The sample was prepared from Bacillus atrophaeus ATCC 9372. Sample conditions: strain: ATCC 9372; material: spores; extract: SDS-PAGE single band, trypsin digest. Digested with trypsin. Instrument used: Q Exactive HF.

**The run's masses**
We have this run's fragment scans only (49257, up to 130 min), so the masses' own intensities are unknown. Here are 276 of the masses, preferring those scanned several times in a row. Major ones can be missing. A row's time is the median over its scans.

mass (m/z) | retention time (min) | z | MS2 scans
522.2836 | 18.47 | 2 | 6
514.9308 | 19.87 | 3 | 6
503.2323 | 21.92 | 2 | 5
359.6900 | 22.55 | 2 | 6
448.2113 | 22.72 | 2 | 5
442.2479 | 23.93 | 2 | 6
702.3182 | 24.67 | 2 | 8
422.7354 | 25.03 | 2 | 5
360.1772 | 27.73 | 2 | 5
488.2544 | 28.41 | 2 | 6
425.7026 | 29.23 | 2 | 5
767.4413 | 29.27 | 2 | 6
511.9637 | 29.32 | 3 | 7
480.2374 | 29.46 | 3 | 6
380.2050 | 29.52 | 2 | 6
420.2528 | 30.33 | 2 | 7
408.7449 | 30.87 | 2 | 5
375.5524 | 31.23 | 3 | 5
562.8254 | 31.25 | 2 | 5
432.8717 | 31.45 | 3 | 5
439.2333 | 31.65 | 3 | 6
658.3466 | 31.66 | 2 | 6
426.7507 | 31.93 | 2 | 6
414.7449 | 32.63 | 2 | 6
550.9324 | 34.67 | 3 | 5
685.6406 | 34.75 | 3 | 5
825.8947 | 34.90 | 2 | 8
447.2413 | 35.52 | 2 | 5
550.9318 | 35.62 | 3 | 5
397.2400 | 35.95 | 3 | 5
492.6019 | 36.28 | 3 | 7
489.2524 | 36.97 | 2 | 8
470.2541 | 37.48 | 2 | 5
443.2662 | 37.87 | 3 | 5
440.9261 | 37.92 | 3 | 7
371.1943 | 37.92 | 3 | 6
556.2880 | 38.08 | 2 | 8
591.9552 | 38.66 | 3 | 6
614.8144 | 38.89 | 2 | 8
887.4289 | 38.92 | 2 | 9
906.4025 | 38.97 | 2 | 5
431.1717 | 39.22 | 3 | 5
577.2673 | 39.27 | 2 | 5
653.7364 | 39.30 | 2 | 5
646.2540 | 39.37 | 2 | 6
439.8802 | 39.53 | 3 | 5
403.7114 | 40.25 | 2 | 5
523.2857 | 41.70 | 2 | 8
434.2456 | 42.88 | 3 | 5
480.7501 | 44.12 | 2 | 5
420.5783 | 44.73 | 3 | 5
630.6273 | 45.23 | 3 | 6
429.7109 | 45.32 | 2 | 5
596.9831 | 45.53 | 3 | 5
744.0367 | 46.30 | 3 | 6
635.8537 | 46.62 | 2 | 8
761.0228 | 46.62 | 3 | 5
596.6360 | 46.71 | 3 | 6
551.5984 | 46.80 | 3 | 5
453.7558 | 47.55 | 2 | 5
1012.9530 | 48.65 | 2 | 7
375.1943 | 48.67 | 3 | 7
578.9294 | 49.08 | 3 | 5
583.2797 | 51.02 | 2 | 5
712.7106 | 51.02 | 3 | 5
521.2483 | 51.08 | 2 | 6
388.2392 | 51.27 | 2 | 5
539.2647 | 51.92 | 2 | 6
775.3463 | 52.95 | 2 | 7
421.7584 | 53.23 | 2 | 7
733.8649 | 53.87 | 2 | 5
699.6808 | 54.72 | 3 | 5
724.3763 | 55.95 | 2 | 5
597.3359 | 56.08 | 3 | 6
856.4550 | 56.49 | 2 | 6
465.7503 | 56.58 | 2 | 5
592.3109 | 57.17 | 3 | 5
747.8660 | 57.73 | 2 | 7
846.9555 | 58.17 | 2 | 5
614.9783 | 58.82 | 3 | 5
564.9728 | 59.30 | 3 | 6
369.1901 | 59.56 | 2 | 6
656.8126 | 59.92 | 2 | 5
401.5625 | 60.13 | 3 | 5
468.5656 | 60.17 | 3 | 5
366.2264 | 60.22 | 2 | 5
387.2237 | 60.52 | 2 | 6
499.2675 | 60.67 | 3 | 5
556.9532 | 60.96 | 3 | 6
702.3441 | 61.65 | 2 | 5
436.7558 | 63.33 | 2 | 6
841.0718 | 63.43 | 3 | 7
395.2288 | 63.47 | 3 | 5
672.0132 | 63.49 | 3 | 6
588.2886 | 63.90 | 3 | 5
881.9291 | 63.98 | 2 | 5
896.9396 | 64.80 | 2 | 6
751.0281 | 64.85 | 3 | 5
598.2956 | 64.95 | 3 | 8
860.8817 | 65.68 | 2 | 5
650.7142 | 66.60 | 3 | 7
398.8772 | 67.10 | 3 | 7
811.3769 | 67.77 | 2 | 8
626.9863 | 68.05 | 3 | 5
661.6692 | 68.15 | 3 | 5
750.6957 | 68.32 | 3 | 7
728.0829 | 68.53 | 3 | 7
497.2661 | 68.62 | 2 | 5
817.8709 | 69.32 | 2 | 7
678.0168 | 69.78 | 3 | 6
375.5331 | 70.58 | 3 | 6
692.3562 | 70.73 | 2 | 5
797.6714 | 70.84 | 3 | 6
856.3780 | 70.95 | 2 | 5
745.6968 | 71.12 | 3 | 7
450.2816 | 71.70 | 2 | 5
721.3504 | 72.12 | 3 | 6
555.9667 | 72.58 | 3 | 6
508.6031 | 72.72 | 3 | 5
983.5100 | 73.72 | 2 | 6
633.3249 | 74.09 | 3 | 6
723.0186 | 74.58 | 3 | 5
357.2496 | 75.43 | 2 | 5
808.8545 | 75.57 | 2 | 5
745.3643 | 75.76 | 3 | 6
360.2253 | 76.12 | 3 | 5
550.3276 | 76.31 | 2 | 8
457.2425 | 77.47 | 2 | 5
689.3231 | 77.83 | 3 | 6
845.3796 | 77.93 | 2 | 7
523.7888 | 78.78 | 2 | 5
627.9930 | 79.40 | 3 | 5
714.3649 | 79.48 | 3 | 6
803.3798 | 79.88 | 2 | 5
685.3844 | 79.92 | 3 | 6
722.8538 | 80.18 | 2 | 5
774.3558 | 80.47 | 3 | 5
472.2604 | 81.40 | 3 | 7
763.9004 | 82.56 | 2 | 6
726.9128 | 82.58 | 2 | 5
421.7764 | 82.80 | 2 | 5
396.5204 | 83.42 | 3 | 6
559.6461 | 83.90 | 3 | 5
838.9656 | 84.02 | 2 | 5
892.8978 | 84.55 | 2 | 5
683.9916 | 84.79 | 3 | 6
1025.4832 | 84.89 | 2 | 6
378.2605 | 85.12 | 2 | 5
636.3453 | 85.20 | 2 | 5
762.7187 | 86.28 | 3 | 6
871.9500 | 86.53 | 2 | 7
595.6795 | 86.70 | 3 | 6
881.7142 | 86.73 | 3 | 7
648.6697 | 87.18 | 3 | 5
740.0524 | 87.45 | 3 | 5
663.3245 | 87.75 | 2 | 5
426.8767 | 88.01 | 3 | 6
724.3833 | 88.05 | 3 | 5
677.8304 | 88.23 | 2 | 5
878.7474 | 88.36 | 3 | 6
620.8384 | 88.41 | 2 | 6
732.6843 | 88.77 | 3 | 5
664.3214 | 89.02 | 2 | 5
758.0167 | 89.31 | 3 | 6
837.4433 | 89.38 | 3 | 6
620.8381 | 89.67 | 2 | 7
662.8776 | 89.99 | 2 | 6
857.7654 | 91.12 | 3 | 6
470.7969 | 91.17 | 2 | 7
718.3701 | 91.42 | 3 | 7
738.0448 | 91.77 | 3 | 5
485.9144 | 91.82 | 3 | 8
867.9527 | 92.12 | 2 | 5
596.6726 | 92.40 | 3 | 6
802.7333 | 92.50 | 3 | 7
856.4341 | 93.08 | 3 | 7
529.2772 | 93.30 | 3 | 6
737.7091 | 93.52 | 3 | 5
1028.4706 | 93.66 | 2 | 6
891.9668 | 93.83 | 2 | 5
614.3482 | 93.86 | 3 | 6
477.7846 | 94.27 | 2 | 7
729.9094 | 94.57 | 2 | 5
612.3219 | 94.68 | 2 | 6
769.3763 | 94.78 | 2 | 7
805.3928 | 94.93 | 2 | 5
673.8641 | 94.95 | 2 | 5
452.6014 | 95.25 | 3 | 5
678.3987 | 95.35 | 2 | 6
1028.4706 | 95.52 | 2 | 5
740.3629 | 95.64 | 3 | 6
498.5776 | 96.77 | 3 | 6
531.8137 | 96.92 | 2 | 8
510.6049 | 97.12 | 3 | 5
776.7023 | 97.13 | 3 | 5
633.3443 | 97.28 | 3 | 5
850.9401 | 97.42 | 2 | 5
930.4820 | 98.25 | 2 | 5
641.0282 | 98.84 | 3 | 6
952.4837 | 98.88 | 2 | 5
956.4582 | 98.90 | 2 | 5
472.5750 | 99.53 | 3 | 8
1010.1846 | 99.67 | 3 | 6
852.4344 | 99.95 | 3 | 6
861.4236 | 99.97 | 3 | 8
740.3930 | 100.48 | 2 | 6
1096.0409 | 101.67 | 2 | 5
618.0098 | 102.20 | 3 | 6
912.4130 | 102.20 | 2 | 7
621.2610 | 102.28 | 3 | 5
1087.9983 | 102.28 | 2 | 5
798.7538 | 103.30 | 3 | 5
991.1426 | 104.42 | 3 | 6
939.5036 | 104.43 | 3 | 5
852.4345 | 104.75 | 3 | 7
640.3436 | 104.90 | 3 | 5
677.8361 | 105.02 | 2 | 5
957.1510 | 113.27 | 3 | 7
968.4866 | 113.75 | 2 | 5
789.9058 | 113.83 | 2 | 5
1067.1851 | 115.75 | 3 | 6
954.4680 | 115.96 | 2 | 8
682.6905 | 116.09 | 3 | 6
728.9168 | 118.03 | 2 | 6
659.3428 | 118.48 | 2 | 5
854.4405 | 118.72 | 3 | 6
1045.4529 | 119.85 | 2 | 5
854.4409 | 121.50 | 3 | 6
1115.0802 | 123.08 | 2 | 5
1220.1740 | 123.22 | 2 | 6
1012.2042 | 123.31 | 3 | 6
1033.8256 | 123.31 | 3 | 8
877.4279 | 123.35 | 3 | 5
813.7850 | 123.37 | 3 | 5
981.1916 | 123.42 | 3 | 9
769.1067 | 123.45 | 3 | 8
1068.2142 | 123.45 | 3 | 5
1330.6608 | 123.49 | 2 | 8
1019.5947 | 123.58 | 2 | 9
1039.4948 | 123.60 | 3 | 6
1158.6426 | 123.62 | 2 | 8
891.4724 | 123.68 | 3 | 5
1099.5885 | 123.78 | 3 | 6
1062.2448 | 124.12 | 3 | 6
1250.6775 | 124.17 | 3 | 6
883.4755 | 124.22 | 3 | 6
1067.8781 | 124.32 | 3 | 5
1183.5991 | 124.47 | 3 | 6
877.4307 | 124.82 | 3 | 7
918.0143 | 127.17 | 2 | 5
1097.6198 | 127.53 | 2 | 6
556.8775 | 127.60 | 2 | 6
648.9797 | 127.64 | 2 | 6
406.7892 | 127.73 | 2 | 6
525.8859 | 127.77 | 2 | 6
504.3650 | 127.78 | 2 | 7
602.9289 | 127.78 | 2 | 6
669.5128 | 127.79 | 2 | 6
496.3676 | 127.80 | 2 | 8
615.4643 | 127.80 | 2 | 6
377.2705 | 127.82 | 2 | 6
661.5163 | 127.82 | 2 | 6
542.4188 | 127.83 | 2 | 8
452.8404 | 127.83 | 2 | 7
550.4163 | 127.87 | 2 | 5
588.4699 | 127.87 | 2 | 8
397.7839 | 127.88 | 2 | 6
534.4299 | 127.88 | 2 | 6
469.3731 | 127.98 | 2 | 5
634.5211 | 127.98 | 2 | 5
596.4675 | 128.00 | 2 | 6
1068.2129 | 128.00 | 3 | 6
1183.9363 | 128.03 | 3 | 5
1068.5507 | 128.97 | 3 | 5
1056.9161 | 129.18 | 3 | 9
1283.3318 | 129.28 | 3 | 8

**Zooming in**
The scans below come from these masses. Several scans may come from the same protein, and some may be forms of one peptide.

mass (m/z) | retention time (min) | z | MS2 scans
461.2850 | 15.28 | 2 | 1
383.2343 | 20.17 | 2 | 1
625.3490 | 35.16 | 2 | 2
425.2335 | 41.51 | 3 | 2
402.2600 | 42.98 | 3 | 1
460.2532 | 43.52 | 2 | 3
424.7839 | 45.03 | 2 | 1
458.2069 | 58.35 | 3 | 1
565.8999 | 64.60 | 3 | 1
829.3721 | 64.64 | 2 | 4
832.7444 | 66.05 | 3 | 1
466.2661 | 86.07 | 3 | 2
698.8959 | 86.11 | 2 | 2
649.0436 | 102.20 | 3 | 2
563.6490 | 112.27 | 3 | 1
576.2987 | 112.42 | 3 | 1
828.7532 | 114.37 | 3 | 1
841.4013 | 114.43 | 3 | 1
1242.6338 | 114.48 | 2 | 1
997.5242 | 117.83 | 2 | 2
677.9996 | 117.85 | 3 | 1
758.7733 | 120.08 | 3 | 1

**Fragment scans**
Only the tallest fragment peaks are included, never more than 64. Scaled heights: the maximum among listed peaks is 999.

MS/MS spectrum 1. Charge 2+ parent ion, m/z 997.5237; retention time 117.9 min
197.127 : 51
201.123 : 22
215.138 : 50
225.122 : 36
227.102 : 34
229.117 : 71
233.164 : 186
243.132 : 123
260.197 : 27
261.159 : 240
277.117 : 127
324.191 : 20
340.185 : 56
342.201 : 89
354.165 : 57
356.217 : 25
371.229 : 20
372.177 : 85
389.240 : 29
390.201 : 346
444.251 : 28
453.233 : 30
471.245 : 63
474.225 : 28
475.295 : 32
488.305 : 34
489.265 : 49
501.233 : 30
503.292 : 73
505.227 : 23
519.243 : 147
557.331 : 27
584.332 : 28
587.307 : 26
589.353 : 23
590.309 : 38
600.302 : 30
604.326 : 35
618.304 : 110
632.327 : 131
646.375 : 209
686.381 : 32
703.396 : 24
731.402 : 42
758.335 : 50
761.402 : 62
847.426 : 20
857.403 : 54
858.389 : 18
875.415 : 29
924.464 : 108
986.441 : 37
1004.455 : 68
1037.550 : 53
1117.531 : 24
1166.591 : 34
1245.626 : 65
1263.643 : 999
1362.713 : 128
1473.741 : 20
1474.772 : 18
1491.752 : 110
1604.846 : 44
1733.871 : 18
Peak assignments: y_2 +LK (260.197), y_3 +E (389.240), y_4 +V (488.305), y_5 +T (589.353), y_6 +G (646.375), y_7 +D (761.402), y_8 +Y (924.464), y_9 +I (1037.550), y_10 +E (1166.591), y_11 +P (1263.643), y_12 +V (1362.713), y_13 +E (1491.752), y_14 +I (1604.846), y_15 +E (1733.871), b_2 +LF (261.159), b_3 +E (390.201), b_5 +IE (632.327), b_6 +V (731.402), y_3-H2O (371.229), y_11-H2O (1245.626), y_13-H2O (1473.741), a_2 (233.164), a_6 (703.396), internal VP (197.127), internal TV (201.123), internal EI-CO (215.138), internal EI-H2O (225.122), internal PE (227.102), internal EV (229.117), internal EI (243.132), internal FE (277.117), internal IEV-H2O (324.191), internal PEI (340.185), internal IEV (342.201), internal EIE-H2O (354.165), internal EIE (372.177), internal EIEV (471.245), internal FEIE (519.243)
Matches:
1) LFEIEVPEIYDGTVELK	0.99

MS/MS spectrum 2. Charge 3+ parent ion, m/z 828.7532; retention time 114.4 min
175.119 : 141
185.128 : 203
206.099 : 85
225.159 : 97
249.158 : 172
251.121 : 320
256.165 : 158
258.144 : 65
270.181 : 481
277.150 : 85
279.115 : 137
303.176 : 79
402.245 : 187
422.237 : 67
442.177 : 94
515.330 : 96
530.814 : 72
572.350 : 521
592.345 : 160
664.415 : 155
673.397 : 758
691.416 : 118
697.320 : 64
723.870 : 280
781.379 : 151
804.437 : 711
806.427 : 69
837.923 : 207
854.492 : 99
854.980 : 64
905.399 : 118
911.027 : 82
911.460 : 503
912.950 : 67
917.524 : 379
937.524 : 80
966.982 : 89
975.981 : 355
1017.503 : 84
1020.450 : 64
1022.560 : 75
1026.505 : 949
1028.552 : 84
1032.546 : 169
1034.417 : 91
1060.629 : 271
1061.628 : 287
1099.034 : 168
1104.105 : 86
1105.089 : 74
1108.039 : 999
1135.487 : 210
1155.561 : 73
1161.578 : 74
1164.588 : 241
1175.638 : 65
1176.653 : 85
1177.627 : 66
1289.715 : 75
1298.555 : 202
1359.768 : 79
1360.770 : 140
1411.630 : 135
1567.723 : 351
Peak assignments: y_1 +R (175.119), y_2 +Q (303.176), y_3 +V (402.245), y_4 +I (515.330), y_5 +G (572.350), y_6 +T (673.397), y_7 +M (804.437), y_8 +I (917.524), y_9 +D (1032.546), y_12^2 +REE (723.870), y_13^2 +D (781.379), y_14^2 +I (837.923), y_15^2 +F (911.460), y_16^2 +E (975.981), y_17^2 +T (1026.505), y_18^2 +Y (1108.039), y_19^2 +I (1164.588), b_3 +GVI (270.181), b_13 (1567.723), b_20^2 (1155.561), y_16-H2O^2 (966.982), y_17-H2O^2 (1017.503), y_18-H2O^2 (1099.034)
Matches:
1) GVIYTEFIDREEDIMTGIVQR	0.99
Apparently also in the isolation window: ALAATSFLTFVALDPNGKPVPVPR (3+, m/z 827.80): b_2 (185.128), b_3 (256.165), y_6 (664.415), y_10 (1060.629), y_13 (1359.768)

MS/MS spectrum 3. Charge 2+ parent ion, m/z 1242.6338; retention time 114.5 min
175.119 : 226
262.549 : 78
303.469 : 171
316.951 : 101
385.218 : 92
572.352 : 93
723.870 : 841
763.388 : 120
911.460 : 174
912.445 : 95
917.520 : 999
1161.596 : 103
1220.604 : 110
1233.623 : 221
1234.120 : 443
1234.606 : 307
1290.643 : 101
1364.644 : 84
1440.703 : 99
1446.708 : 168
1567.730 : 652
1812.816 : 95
The same neutral mass as scan 2, in a different charge state and at about the same time. The peaks in common include scan 2's b_13, y_1, y_5, y_8, y_12^2 and y_15^2.
Peak assignments: y_1 +R (175.119), y_5 (572.352), y_8 +IMT (917.520), y_10 +ED (1161.596), y_11 +E (1290.643), y_12 +R (1446.708), y_12^2 (723.870), y_15^2 +FID (911.460), b_13 (1567.730), y_3-NH3 (385.218), precursor-H2O^2 (1233.623), precursor-NH3^2 (1234.120)
Matches:
1) GVIYTEFIDREEDIMTGIVQR	0.90

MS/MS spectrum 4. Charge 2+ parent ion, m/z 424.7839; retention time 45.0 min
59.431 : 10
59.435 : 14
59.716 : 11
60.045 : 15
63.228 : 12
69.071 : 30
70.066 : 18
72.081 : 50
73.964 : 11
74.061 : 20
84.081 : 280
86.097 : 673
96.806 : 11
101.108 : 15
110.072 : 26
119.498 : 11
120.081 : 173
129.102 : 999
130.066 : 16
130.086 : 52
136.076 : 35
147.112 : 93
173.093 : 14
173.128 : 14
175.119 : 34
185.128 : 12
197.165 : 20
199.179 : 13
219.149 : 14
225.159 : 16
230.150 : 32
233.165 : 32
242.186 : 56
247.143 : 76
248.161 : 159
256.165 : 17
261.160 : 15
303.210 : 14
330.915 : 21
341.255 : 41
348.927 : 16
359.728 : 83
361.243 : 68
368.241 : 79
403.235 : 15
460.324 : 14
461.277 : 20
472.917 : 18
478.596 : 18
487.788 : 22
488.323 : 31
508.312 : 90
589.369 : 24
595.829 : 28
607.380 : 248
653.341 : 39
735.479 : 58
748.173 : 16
Peak assignments: y_1 +K (147.112), y_2 +T (248.161), y_3 +I (361.243), y_4 +F (508.312), y_5 +V (607.380), y_6 +K (735.479), y_6^2 (368.241), b_2 +IK (242.186), b_3 +V (341.255), b_4 +F (488.323), y_1-H2O (129.102), y_1-NH3 (130.086), y_2-H2O (230.150), y_5-H2O (589.369), y_6-NH3^2 (359.728), b_2-NH3 (225.159), a_4 (460.324), internal VF-CO (219.149), internal FI-CO (233.165), internal VF (247.143), internal FI (261.160), internal VFIT (461.277), immonium V (72.081), immonium T (74.061), immonium K-NH3 (84.081), immonium L/I (86.097), immonium K (101.108), immonium F (120.081)
Matches:
1) IKVFITK	0.99

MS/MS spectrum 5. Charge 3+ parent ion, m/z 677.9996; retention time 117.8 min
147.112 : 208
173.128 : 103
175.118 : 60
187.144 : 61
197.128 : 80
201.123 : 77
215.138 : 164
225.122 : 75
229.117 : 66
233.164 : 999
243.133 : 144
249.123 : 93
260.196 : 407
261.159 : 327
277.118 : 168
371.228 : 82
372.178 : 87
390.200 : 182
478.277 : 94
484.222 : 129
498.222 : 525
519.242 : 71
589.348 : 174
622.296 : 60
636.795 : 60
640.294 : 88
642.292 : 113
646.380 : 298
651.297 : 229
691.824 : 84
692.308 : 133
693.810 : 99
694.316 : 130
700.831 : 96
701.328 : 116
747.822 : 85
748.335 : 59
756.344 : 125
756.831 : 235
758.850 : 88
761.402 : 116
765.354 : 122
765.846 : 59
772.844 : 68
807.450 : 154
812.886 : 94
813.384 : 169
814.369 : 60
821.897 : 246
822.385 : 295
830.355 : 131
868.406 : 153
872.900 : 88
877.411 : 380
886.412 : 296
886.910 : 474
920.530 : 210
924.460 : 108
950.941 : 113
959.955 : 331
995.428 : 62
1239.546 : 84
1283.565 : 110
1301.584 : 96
Compared with scan 1, this peptide measures about 37.94 Da heavier. Shared peaks include scan 1's b_2, b_3, y_2, y_5, y_6, y_7 and y_8. Shifted by that mass: scan 1's y_11 to 1301.584.
Peak assignments: y_1 +K (147.112), y_2 +L (260.196), y_5 +TVE (589.348), y_6 +G (646.380), y_7 +D (761.402), y_8 +Y (924.460), y_11 +PE(+37.95)I (1301.584), y_11^2 (651.297), y_12^2 +V (700.831), y_13^2 +E (765.354), y_14^2 +I (821.897), y_15^2 +E (886.412), y_16^2 +F (959.955), b_2 +LF (261.159), b_3 +E (390.200), b_8 (995.428), y_3-H2O (371.228), y_11-H2O (1283.565), y_11-H2O^2 (642.292), y_12-H2O^2 (691.824), y_12-NH3^2 (692.308), y_13-H2O^2 (756.344), y_13-NH3^2 (756.831), y_14-H2O^2 (812.886), y_14-NH3^2 (813.384), y_15-H2O^2 (877.411), y_16-H2O^2 (950.941), a_2 (233.164), internal TV-CO (173.128), internal VP (197.128), internal TV (201.123), internal EI-CO (215.138), internal EI-H2O (225.122), internal EV (229.117), internal EI (243.133), internal FE-CO (249.123), internal FE (277.118), internal FEIE (519.242), y_12^2 M+1 (701.328), y_15^2 M+1 (886.910)
Matches:
1) LFEIEVPEIYDGTVELK with a calcium ion in place of two protons (+37.947 Da) (unlocalised)	0.90

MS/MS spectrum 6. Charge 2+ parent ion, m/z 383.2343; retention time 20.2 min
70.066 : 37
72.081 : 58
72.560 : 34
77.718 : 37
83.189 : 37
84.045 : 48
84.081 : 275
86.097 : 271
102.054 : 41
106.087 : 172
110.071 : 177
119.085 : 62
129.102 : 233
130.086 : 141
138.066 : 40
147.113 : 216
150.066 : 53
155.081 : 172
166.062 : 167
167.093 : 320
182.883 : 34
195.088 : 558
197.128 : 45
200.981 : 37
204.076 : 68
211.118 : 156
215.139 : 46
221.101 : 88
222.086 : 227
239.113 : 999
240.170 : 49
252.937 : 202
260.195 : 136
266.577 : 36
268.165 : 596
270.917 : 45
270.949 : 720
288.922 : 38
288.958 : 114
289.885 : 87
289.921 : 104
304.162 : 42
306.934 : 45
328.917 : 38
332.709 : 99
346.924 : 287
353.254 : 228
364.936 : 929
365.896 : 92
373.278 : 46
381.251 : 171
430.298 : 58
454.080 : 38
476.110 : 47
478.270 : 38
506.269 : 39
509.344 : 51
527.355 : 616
Peak assignments: y_1 +K (147.113), y_2 +L (260.195), y_3 +L (373.278), y_4 +G (430.298), y_5 +P (527.355), y_6^2 +H (332.709), b_2 +TH (239.113), b_5 +PGL (506.269), y_1-H2O (129.102), y_1-NH3 (130.086), b_2-H2O (221.101), a_2 (211.118), internal PGL (268.165), immonium P (70.066), immonium K-NH3 (84.081), immonium L/I (86.097), immonium H (110.071)
Matches:
1) THPGLLK	0.99

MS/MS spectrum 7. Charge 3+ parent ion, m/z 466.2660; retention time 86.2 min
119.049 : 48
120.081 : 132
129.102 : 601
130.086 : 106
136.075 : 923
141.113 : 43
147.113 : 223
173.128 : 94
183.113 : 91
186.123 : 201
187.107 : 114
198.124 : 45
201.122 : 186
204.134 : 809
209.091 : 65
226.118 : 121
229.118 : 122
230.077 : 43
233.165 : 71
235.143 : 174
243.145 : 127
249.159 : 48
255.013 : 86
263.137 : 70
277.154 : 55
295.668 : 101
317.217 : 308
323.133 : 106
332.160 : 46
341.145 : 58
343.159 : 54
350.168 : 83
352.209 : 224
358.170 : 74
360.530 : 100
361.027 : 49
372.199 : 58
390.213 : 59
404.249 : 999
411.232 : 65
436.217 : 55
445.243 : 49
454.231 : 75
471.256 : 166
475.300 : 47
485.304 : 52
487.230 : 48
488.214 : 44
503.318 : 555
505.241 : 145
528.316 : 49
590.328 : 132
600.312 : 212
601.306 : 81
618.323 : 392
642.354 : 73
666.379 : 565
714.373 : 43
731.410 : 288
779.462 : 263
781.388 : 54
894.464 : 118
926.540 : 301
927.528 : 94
Peak assignments: y_1 +K (147.113), y_2 +G (204.134), y_3 +L (317.217), y_4 +S (404.249), y_5 +V (503.318), y_6 +Y (666.379), y_7 +I (779.462), y_8 +F (926.540), y_11^2 +DNK (642.354), b_2 +LD (229.118), b_3 +N (343.159), b_4 +K (471.256), b_5 +F (618.323), b_6 +I (731.410), b_7 +Y (894.464), y_1-H2O (129.102), y_1-NH3 (130.086), y_2-H2O (186.123), y_2-NH3 (187.107), y_5-H2O (485.304), b_4-NH3 (454.231), b_5-H2O (600.312), b_6-NH3 (714.373), a_2 (201.122), a_5 (590.328), internal DN (230.077), internal YV-CO (235.143), internal NK (243.145), internal IY-CO (249.159), internal YV (263.137), internal IY (277.154), internal YVS-H2O (332.160), internal YVS (350.168), internal DNK (358.170), internal NKF (390.213), internal DNKF (505.241), immonium F (120.081), immonium Y (136.075)
Matches:
1) LDNKFIYVSLGK	0.99

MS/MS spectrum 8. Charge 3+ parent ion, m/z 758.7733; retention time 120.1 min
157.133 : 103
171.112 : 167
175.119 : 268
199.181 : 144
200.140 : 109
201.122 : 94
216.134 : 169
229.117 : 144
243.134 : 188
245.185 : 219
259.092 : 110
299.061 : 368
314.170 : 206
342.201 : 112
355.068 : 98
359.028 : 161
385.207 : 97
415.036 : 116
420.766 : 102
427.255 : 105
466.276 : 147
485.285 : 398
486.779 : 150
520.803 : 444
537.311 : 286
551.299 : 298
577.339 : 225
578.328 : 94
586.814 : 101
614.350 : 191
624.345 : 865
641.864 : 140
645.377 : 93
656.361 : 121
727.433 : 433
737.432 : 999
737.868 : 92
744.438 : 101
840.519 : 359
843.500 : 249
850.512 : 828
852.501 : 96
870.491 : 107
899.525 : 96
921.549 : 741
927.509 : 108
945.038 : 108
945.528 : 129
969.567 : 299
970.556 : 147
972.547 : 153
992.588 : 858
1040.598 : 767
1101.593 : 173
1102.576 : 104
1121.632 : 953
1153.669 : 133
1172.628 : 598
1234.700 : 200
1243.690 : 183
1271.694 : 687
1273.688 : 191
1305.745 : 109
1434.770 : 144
Peak assignments: y_1 +R (175.119), y_3 +YK (466.276), y_4 +A (537.311), y_5 +S (624.345), y_6 +I (737.432), y_7 +L (850.512), y_8 +A (921.549), y_9 +A (992.588), y_10 +E (1121.632), y_11 +I (1234.700), y_12 +A (1305.745), y_17^2 (945.038), b_2 +GI (171.112), b_6 (614.350), b_7 +I (727.433), b_8 +I (840.519), b_8^2 (420.766), b_9 +E (969.567), b_9^2 (485.285), b_10 +A (1040.598), b_10^2 (520.803), b_11 +I (1153.669), b_11^2 (577.339), b_12^2 +E (641.864), internal IS (201.122), internal SK (216.134), internal DI (229.117), internal IE (243.134), internal IEA (314.170), internal DII (342.201), internal AIEA (385.207), internal IIEA (427.255)
Matches:
1) GISKDIIIEAIEAALISAYKR	0.99
Apparently also in the isolation window: FRLVEVVEEAVII (2+, m/z 758.44): y_2 (245.185), b_6 (744.438), b_8 (972.547), b_9 (1101.593), b_10 (1172.628), b_11 (1271.694)

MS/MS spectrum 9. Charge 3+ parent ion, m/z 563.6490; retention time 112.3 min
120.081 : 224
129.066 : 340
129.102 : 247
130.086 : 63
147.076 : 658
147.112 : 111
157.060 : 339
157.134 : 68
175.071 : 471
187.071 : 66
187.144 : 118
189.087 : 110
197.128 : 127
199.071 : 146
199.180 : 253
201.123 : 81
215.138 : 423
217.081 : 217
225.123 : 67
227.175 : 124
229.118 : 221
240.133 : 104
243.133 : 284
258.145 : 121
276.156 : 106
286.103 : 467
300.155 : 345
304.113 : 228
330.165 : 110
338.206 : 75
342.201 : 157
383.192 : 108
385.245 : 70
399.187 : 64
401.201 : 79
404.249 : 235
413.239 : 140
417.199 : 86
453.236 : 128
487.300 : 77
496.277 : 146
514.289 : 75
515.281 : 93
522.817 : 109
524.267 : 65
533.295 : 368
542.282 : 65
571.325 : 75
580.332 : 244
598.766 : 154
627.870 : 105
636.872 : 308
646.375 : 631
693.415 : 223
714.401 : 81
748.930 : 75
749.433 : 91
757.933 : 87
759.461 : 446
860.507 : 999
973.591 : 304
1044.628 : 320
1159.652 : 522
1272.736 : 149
Peak assignments: y_1 +K (147.112), y_2 +E (276.156), y_3 +K (404.249), y_4 +E (533.295), y_5 +L (646.375), y_6 +I (759.461), y_7 +T (860.507), y_8 +L (973.591), y_8^2 (487.300), y_9 +A (1044.628), y_9^2 (522.817), y_10 +D (1159.652), y_10^2 (580.332), y_11 +L (1272.736), y_11^2 (636.872), y_12^2 +L (693.415), y_13^2 +E (757.933), b_2 +SS (175.071), b_3 +E (304.113), b_4 +L (417.199), y_1-H2O (129.102), y_1-NH3 (130.086), y_2-H2O (258.145), y_4-H2O (515.281), y_10-H2O^2 (571.325), y_11-H2O^2 (627.870), y_13-H2O^2 (748.930), b_2-H2O (157.060), b_3-H2O (286.103), b_4-H2O (399.187), a_2 (147.076), internal DA (187.071), internal LT-CO (187.144), internal SE-CO (189.087), internal LT-H2O (197.128), internal SE-H2O (199.071), internal LL-CO (199.180), internal LD-CO (201.123), internal LT (215.138), internal SE (217.081), internal EL-H2O (225.123), internal LL (227.175), internal LD (229.118), internal EL (243.133), internal LDA (300.155), internal SEL (330.165), internal LLD (342.201), internal DALT (401.201), internal LLDA (413.239), y_13-H2O^2 M+1 (749.433)
Matches:
1) SSELLDALTILEKEK	0.99

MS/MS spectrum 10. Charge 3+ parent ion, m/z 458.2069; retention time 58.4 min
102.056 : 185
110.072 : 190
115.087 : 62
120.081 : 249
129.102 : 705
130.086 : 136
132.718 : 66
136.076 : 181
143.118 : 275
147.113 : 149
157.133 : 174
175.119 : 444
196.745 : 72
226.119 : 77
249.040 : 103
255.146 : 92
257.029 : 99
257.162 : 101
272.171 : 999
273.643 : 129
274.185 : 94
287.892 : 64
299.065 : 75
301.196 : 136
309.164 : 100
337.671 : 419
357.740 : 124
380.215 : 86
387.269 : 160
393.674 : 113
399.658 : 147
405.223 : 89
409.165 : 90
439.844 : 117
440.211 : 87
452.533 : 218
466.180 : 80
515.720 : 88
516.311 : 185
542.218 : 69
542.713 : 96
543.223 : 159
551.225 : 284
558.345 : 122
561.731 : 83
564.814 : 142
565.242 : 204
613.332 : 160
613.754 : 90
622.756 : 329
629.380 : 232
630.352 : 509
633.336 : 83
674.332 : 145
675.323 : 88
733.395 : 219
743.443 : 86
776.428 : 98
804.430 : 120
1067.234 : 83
Peak assignments: y_1 +R (175.119), y_2 +P (272.171), y_7^2 (466.180), y_8^2 +V (515.720), y_9^2 +V (565.242), y_10^2 +D (622.756), b_9^2 (551.225), y_2-NH3 (255.146), y_10-H2O^2 (613.754), b_2-H2O (226.119), b_9-H2O^2 (542.218), b_9-NH3^2 (542.713), precursor-NH3^3 (452.533), immonium E (102.056), immonium Y (136.076)
Matches:
1) KDVVDEVYDPR plus a calcium ion in place of two protons (+37.947 Da), site not determined	0.90

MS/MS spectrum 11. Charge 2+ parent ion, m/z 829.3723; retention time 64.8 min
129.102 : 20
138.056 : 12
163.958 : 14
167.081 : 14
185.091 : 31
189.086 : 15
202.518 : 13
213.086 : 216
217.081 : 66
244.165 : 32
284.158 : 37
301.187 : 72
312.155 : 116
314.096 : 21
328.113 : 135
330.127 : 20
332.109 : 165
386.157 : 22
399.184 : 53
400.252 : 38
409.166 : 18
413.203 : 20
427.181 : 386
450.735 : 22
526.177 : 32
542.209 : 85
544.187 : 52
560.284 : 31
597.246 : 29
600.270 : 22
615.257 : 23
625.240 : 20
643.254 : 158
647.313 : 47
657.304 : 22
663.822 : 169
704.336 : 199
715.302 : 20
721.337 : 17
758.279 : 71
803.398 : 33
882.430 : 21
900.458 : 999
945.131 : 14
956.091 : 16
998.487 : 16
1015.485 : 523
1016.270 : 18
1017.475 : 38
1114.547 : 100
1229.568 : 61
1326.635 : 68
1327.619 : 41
Peak assignments: y_2 +PK (244.165), y_3 +G (301.187), y_4 +V (400.252), y_5 +C(+57.02) (560.284), y_6 +S (647.313), y_7 +G (704.336), y_8 +V (803.398), y_9 +P (900.458), y_9^2 (450.735), y_10 +D (1015.485), y_11 +V (1114.547), y_12 +D (1229.568), y_13 +P (1326.635), y_13^2 (663.822), y_14^2 +D (721.337), b_2 +TD (217.081), b_3 +D (332.109), b_5 +PD (544.187), b_6 +V (643.254), b_7 +D (758.279), y_1-H2O (129.102), y_3-NH3 (284.158), b_3-H2O (314.096), b_5-H2O (526.177), b_6-H2O (625.240), a_2 (189.086), a_6 (615.257), internal DP-CO (185.091), internal DP (213.086), internal PDV (312.155), internal DDP (328.113), internal DVD (330.127), internal DPDV (427.181)
Matches:
1) TDDPDVDPVGSC(+57.02)VGPK	0.99

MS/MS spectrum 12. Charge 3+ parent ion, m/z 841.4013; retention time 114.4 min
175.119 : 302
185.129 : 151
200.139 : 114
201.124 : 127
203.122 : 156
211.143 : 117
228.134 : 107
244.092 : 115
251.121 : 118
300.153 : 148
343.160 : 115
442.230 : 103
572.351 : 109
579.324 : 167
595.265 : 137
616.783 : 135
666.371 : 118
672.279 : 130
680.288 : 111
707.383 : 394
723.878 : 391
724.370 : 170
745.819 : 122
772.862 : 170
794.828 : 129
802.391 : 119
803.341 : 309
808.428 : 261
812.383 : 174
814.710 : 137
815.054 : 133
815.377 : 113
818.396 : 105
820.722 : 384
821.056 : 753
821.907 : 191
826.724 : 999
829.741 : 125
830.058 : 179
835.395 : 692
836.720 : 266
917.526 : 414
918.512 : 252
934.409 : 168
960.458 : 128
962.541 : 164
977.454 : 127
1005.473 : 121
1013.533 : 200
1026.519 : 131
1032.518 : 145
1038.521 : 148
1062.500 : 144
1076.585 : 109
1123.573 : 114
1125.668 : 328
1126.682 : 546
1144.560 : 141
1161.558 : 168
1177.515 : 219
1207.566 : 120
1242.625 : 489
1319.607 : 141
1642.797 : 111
Peak assignments: y_1 +R (175.119), y_5 (572.351), y_8 +IMT (917.526), y_12^2 (723.878), b_10^2 (616.783), b_12^2 +EE (745.819), b_13^2 +D (803.341), y_10-NH3 (1144.560), y_13-NH3^2 (772.862), b_13-NH3^2 (794.828), precursor-H2O^3 (835.395)
Matches:
1) GVIYTEFIDREEDIMTGIVQR with a calcium ion in place of two protons (+37.947 Da) (unlocalised)	0.25

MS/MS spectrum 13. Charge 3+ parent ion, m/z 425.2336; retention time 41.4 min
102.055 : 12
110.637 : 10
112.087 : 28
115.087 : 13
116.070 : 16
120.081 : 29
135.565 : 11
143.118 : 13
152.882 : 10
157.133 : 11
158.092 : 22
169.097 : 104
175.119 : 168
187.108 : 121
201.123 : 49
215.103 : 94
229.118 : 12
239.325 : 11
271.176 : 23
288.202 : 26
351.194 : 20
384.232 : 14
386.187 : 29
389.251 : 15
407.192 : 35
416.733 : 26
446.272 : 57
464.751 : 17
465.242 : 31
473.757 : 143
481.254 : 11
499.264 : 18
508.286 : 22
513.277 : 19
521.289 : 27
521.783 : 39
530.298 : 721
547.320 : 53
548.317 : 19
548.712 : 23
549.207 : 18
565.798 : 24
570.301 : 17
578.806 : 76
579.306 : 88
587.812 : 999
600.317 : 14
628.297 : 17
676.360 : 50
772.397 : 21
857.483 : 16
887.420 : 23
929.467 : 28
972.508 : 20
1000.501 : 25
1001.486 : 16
Peak assignments: y_1 +R (175.119), y_2 +I (288.202), y_3 +T (389.251), y_4 +G (446.272), y_5 +T (547.320), y_6 +E (676.360), y_7^2 +R (416.733), y_8^2 +N (473.757), y_9^2 +L (530.298), y_10^2 +D (587.812), b_2 +VD (215.103), y_1-NH3 (158.092), y_2-NH3 (271.176), y_8-H2O^2 (464.751), y_8-NH3^2 (465.242), y_9-H2O^2 (521.289), y_9-NH3^2 (521.783), y_10-H2O^2 (578.806), a_2 (187.108), internal DL-CO (201.123), internal DL (229.118), internal LNR (384.232), internal DLNR (499.264), internal LNRE (513.277), immonium E (102.055), immonium R-NH3 (112.087), y_10-H2O^2 M+1 (579.306)
Matches:
1) VDLNRETGTIR	0.99

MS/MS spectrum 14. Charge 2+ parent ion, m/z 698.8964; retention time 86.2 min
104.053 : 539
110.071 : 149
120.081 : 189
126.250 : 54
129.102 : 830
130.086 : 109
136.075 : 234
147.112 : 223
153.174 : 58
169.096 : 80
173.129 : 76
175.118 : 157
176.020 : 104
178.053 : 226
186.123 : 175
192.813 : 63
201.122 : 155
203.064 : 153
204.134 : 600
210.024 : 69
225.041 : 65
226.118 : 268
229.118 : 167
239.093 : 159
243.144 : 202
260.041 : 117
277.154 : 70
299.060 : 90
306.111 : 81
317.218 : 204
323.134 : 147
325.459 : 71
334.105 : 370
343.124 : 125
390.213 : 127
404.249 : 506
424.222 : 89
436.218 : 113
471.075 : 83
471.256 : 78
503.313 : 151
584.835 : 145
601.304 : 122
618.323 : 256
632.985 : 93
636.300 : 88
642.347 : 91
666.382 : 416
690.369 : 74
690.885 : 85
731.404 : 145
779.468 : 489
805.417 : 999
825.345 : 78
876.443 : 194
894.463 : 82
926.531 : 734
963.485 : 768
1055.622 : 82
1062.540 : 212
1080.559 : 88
Same neutral mass as scan 7, at another charge and at about the same time. Recurring here: scan 7's y_2, y_3, y_4, y_5, y_6, y_7, y_8 and y_11^2.
Peak assignments: y_1 +K (147.112), y_2 +G (204.134), y_3 +L (317.218), y_4 +S (404.249), y_5 +V (503.313), y_6 +Y (666.382), y_7 +I (779.468), y_8 +F (926.531), y_10^2 +NK (584.835), y_11^2 +D (642.347), b_2 +LD (229.118), b_4 +NK (471.256), b_5 +F (618.323), b_6 +I (731.404), b_7 +Y (894.463), b_9 +VS (1080.559), y_1-H2O (129.102), y_1-NH3 (130.086), y_2-H2O (186.123), b_5-NH3 (601.304), a_2 (201.122), precursor-NH3^2 (690.369), internal NK (243.144), internal IY (277.154), internal NKF (390.213), internal FIY (424.222), immonium F (120.081), immonium Y (136.075)
Matches:
1) LDNKFIYVSLGK	0.99

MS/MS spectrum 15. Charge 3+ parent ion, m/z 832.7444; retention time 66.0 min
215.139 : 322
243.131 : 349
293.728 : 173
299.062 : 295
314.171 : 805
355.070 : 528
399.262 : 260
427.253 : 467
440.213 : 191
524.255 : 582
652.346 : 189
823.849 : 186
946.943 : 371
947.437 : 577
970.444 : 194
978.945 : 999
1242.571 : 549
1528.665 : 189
Peak assignments: y_4 (524.255), y_5 +K (652.346), y_10 (1242.571), y_13^2 +EQM(+15.99) (823.849), y_16^2 +PVN (978.945), b_2 +IE (243.131), b_3 +A (314.171), b_4 +L (427.253), y_16-CH4SO^2 (946.943), y_16-NH3^2 (970.444), a_2 (215.139), internal PVNE (440.213), y_16-CH4SO^2 M+1 (947.437)
Matches:
1) IEALLPVNEQM(+15.99)PNESYKPHDR	0.90

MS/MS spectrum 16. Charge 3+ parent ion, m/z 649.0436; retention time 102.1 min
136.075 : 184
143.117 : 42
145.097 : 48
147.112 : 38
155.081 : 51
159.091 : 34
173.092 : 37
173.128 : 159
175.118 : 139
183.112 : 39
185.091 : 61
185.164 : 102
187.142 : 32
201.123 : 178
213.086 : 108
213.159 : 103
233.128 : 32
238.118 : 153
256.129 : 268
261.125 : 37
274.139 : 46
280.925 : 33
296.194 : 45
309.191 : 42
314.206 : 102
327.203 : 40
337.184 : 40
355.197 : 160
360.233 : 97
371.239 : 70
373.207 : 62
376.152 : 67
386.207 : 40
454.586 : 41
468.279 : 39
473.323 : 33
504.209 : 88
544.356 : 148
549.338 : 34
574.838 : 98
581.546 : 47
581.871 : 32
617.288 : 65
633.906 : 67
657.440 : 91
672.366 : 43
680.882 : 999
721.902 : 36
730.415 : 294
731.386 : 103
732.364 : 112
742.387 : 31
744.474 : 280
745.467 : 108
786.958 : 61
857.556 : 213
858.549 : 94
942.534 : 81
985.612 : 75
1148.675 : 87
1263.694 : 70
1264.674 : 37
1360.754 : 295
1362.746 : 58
Peak assignments: y_1 +R (175.118), y_3 +GK (360.233), y_4 +I (473.323), y_5 +A (544.356), y_6 +L (657.440), y_7 +S (744.474), y_8 +L (857.556), y_9 +Q (985.612), y_10 +Y (1148.675), y_10^2 (574.838), y_11 +D (1263.694), y_12 +P (1360.754), y_12^2 (680.882), y_13^2 +V (730.415), y_14^2 +I (786.958), b_2 +AT (173.092), b_3 +T (274.139), b_4 +V (373.207), y_12-NH3^2 (672.366), y_13-NH3^2 (721.902), b_2-H2O (155.081), b_3-H2O (256.129), b_4-H2O (355.197), b_5-H2O (468.279), a_2 (145.097), internal TV-CO (173.128), internal TV-H2O (183.112), internal PD-CO (185.091), internal VI-CO (185.164), internal TV (201.123), internal PD (213.086), internal VI (213.159), internal TVI-H2O (296.194), internal TVI (314.206), internal PDY (376.152), internal PDYQ (504.209), internal PDYQL (617.288), immonium Y (136.075)
Matches:
1) ATTVIVPDYQLSLAIGKR	0.99

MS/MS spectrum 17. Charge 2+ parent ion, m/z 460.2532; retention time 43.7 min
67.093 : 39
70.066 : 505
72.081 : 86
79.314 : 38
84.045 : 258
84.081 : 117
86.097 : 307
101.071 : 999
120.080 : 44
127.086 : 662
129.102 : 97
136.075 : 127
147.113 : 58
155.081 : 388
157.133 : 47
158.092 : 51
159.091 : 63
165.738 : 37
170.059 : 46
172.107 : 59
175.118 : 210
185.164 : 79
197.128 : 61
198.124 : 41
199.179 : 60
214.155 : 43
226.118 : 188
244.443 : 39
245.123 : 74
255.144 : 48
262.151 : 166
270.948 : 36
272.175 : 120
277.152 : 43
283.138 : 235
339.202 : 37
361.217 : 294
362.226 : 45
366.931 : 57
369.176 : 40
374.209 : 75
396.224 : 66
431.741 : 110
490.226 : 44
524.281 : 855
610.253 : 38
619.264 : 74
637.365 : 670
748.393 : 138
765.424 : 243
Peak assignments: y_1 +R (175.118), y_2 +S (262.151), y_3 +V (361.217), y_4 +Y (524.281), y_5 +I (637.365), y_6 +Q (765.424), y_7^2 +P (431.741), b_2 +GP (155.081), b_3 +Q (283.138), b_4 +I (396.224), y_1-NH3 (158.092), y_2-NH3 (245.123), y_6-NH3 (748.393), y_6-H2O^2 (374.209), a_2 (127.086), a_3 (255.144), internal PQ-CO (198.124), internal PQ (226.118), internal IY (277.152), internal PQI (339.202), immonium P (70.066), immonium V (72.081), immonium Q-NH3 (84.045), immonium L/I (86.097), immonium Q (101.071), immonium Y (136.075)
Matches:
1) GPQIYVSR	0.99

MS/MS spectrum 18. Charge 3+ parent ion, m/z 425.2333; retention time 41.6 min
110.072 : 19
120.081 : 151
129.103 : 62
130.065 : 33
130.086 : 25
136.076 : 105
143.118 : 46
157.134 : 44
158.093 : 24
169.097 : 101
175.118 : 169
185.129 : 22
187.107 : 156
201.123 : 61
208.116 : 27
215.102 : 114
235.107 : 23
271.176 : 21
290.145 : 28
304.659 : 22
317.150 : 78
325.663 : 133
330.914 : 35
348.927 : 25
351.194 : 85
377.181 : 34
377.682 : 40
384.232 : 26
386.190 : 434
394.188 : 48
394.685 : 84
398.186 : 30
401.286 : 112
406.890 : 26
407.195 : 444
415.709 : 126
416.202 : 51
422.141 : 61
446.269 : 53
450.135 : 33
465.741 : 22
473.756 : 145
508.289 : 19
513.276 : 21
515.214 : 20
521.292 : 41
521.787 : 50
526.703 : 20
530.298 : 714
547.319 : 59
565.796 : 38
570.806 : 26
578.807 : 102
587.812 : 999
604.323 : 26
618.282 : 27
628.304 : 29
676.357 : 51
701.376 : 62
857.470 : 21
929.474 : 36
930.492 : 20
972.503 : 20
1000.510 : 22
The same precursor as scan 13 and at about the same time. Recurring here: that scan's b_2, y_1, y_4, y_5, y_6, y_8^2, y_9^2 and y_10^2.
Peak assignments: y_1 +R (175.118), y_4 +GTI (446.269), y_5 +T (547.319), y_6 +E (676.357), y_8^2 +NR (473.756), y_9^2 +L (530.298), y_10^2 +D (587.812), b_2 +VD (215.102), y_1-NH3 (158.093), y_2-NH3 (271.176), y_8-NH3 (929.474), y_9-H2O^2 (521.292), y_9-NH3^2 (521.787), y_10-H2O^2 (578.807), a_2 (187.107), internal LNR (384.232), internal LNRE (513.276)
Matches:
1) VDLNRETGTIR	0.99

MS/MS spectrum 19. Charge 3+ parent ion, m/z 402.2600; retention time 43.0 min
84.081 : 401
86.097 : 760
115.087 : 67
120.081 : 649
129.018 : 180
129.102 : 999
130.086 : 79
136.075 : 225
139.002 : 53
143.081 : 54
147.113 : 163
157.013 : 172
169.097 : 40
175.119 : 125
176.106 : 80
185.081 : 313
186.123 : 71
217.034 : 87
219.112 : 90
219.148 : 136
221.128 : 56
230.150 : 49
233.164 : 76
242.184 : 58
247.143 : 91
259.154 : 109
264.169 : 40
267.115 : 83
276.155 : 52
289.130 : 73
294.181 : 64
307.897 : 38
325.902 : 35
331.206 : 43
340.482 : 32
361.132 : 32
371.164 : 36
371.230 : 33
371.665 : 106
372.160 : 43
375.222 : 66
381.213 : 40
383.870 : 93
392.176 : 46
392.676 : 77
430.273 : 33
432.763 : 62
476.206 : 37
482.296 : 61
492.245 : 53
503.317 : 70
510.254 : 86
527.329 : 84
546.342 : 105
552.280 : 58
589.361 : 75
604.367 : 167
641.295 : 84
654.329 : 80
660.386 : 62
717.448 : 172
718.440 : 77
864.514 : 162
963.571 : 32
Against scan 4, this peptide measures about 356.20 Da heavier. Recurring here: scan 4's b_2 and y_1. Moved by the same mass, divided by the ion's charge: scan 4's y_2 to 604.367 (y_5 here), y_3 to 717.448 (y_6 here), y_4 to 864.514 (y_7 here), y_5 to 963.571 (y_8 here), y_6^2 to 546.342 (y_9^2 here).
Peak assignments: y_1 +K (147.113), y_2 +E (276.155), y_3 +V (375.222), y_4 +K (503.317), y_5 +T (604.367), y_6 +I (717.448), y_7 +F (864.514), y_7^2 (432.763), y_8 +V (963.571), y_8^2 (482.296), y_9^2 +K (546.342), b_2 +IK (242.184), y_1-H2O (129.102), y_1-NH3 (130.086), immonium K-NH3 (84.081), immonium L/I (86.097), immonium F (120.081)
Matches:
1) IKVFITKVEK	0.99

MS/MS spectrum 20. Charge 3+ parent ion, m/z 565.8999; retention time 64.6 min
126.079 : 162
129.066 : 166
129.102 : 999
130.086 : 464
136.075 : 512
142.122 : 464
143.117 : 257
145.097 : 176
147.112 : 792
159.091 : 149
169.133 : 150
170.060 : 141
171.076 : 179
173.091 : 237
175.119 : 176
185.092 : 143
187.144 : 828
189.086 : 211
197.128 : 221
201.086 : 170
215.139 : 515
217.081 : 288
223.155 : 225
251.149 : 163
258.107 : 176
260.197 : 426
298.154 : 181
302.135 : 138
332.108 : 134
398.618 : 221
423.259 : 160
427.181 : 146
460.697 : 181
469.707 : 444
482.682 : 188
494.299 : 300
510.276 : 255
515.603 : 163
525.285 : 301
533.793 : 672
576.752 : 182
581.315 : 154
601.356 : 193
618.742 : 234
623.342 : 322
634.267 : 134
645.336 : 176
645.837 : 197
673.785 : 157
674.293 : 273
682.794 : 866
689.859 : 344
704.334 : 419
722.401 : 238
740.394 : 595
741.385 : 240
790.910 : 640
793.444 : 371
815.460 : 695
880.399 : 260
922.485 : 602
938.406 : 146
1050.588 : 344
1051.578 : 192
Peak assignments: no ion series assigned
Matches: no peptide assigned

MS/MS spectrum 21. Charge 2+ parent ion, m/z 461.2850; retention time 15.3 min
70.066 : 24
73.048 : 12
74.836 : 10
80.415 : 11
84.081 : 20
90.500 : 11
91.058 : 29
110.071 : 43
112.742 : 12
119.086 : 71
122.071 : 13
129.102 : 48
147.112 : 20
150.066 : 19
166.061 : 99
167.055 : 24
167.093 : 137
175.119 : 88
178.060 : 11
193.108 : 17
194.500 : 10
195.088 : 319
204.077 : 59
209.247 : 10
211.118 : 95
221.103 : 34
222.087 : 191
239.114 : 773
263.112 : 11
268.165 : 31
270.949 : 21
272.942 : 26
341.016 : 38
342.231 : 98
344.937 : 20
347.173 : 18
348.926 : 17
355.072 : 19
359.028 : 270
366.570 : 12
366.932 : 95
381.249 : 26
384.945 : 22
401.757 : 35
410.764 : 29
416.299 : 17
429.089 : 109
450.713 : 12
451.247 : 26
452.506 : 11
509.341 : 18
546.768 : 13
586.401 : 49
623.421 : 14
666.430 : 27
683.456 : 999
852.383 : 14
Compared with scan 6, the neutral mass is about 156.10 Da heavier. Recurring here: scan 6's b_2. Shifted by that mass, divided by the ion's charge: scan 6's y_2 to 416.299 (y_3 here), y_4 to 586.401 (y_5 here), y_5 to 683.456 (y_6 here), y_6^2 to 410.764 (y_7^2 here).
Peak assignments: y_1 +R (175.119), y_3 +LK (416.299), y_5 +GL (586.401), y_6 +P (683.456), y_6^2 (342.231), y_7^2 +H (410.764), b_2 +TH (239.114), y_6-NH3 (666.430), b_2-H2O (221.103), a_2 (211.118), internal PGL (268.165), internal PGLL (381.249), internal PGLLK (509.341), immonium P (70.066), immonium K-NH3 (84.081), immonium H (110.071)
Matches:
1) THPGLLKR	0.99

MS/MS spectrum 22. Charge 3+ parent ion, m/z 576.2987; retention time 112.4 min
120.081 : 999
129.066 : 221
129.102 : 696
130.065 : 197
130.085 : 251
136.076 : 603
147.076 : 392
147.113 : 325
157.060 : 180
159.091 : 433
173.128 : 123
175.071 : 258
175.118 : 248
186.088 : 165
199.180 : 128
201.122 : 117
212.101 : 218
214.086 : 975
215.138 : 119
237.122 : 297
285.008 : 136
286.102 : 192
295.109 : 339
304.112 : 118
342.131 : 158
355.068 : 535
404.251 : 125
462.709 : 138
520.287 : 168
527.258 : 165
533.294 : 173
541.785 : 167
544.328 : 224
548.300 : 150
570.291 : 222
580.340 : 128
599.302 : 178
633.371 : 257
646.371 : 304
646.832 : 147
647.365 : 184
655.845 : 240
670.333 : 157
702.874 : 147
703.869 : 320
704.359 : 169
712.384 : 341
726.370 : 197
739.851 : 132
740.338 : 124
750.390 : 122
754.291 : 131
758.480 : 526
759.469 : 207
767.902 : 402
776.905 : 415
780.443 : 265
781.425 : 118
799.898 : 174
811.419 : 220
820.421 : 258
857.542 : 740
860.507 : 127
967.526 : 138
Compared with scan 9, the neutral mass is about 37.95 Da heavier. Recurring here: scan 9's b_2, b_3, y_1, y_3, y_4, y_5, y_6 and y_7. Moved by the same mass, divided by the ion's charge: that scan's y_10^2 to 599.302, y_11^2 to 655.845, y_12^2 to 712.384, y_13^2 to 776.905.
Peak assignments: y_1 +K (147.113), y_3 +KE (404.251), y_4 +E (533.294), y_5 +L (646.371), y_6 +I (759.469), y_7 +T (860.507), y_10^2 +D(+37.95)AL (599.302), y_11^2 +L (655.845), y_12^2 +L (712.384), y_13^2 +E (776.905), y_14^2 +S (820.421), b_2 +SS (175.071), b_3 +E (304.112), b_7 (754.291), b_13^2 (726.370), y_1-H2O (129.102), y_1-NH3 (130.085), y_11-H2O^2 (646.832), y_12-NH3^2 (703.869), y_13-H2O^2 (767.902), y_14-H2O^2 (811.419), b_2-H2O (157.060), b_3-H2O (286.102), a_2 (147.076), precursor-H2O^3 (570.291)
Matches:
1) SSELLDALTILEKEK plus a calcium ion in place of two protons (+37.947 Da), site not determined	0.90

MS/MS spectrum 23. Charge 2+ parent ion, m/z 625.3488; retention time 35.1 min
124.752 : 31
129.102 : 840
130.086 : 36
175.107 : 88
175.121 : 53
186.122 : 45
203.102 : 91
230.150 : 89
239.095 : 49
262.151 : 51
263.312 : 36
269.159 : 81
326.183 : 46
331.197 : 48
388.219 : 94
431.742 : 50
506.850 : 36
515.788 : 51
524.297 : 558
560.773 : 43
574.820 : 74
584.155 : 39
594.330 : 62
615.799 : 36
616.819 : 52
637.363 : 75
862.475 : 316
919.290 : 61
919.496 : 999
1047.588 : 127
Against scan 17, this peptide measures about 330.19 Da heavier. The peaks in common include scan 17's y_1, y_2, y_5 and y_7^2.
Peak assignments: y_1 +R (175.121), y_2 +S (262.151), y_5 +IYV (637.363), y_7 +PQ (862.475), y_7^2 (431.742), y_8 +G (919.496), y_9 +K (1047.588), y_9^2 (524.297), y_10^2 +T (574.820), b_2 +TT (203.102), b_3 +K (331.197), b_4 +G (388.219), y_9-NH3^2 (515.788), a_2 (175.107), internal KG (186.122), internal TK (230.150)
Matches:
1) TTKGPQIYVSR	0.99

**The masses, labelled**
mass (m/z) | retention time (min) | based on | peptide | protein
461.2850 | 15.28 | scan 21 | THPGLLKR | nusA
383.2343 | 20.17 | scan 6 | THPGLLK | nusA
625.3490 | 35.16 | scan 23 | TTKGPQIYVSR | nusA
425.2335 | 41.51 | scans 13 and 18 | VDLNRETGTIR | nusA
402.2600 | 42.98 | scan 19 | IKVFITKVEK | nusA
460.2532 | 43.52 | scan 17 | GPQIYVSR | nusA
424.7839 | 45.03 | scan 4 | IKVFITK | nusA
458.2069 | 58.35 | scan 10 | KDVVDEVYDPR + a calcium ion in place of two protons (+37.947 Da) (site open) | nusA
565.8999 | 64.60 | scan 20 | unassigned | -
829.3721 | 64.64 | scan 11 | TDDPDVDPVGSC(+57.02)VGPK | nusA
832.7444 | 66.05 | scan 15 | IEALLPVNEQM(+15.99)PNESYKPHDR | nusA
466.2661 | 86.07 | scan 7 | LDNKFIYVSLGK | nusA
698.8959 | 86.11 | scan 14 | LDNKFIYVSLGK | nusA
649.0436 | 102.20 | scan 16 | ATTVIVPDYQLSLAIGKR | nusA
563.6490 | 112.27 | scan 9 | SSELLDALTILEKEK | nusA
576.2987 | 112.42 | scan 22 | SSELLDALTILEKEK, carrying a calcium ion in place of two protons (+37.947 Da) at an undetermined site | nusA
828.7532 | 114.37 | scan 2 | GVIYTEFIDREEDIMTGIVQR | nusA
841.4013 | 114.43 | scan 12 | GVIYTEFIDREEDIMTGIVQR with a calcium ion in place of two protons (+37.947 Da); the site is not settled (only a guess) | nusA, if the peptide is right
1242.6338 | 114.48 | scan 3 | GVIYTEFIDREEDIMTGIVQR | nusA
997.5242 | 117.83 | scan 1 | LFEIEVPEIYDGTVELK | nusA
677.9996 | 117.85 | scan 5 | LFEIEVPEIYDGTVELK + a calcium ion in place of two protons (+37.947 Da) (site open) | nusA
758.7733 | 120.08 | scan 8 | GISKDIIIEAIEAALISAYKR | nusA

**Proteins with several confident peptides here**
- Scans 1, 2, 3, 4, 5, 6, 7, 8, 9, 10, 11, 13, 14, 15, 16, 17, 18, 19, 21, 22 and 23: 16 peptides of Transcription termination/antitermination protein NusA (nusA, A0ABM5LWM3). These scans cover residues 2-37, 47-57, 62-72, 124-223, 239-254 and 303-320 of its 372 residues. Scan 12 may belong here too.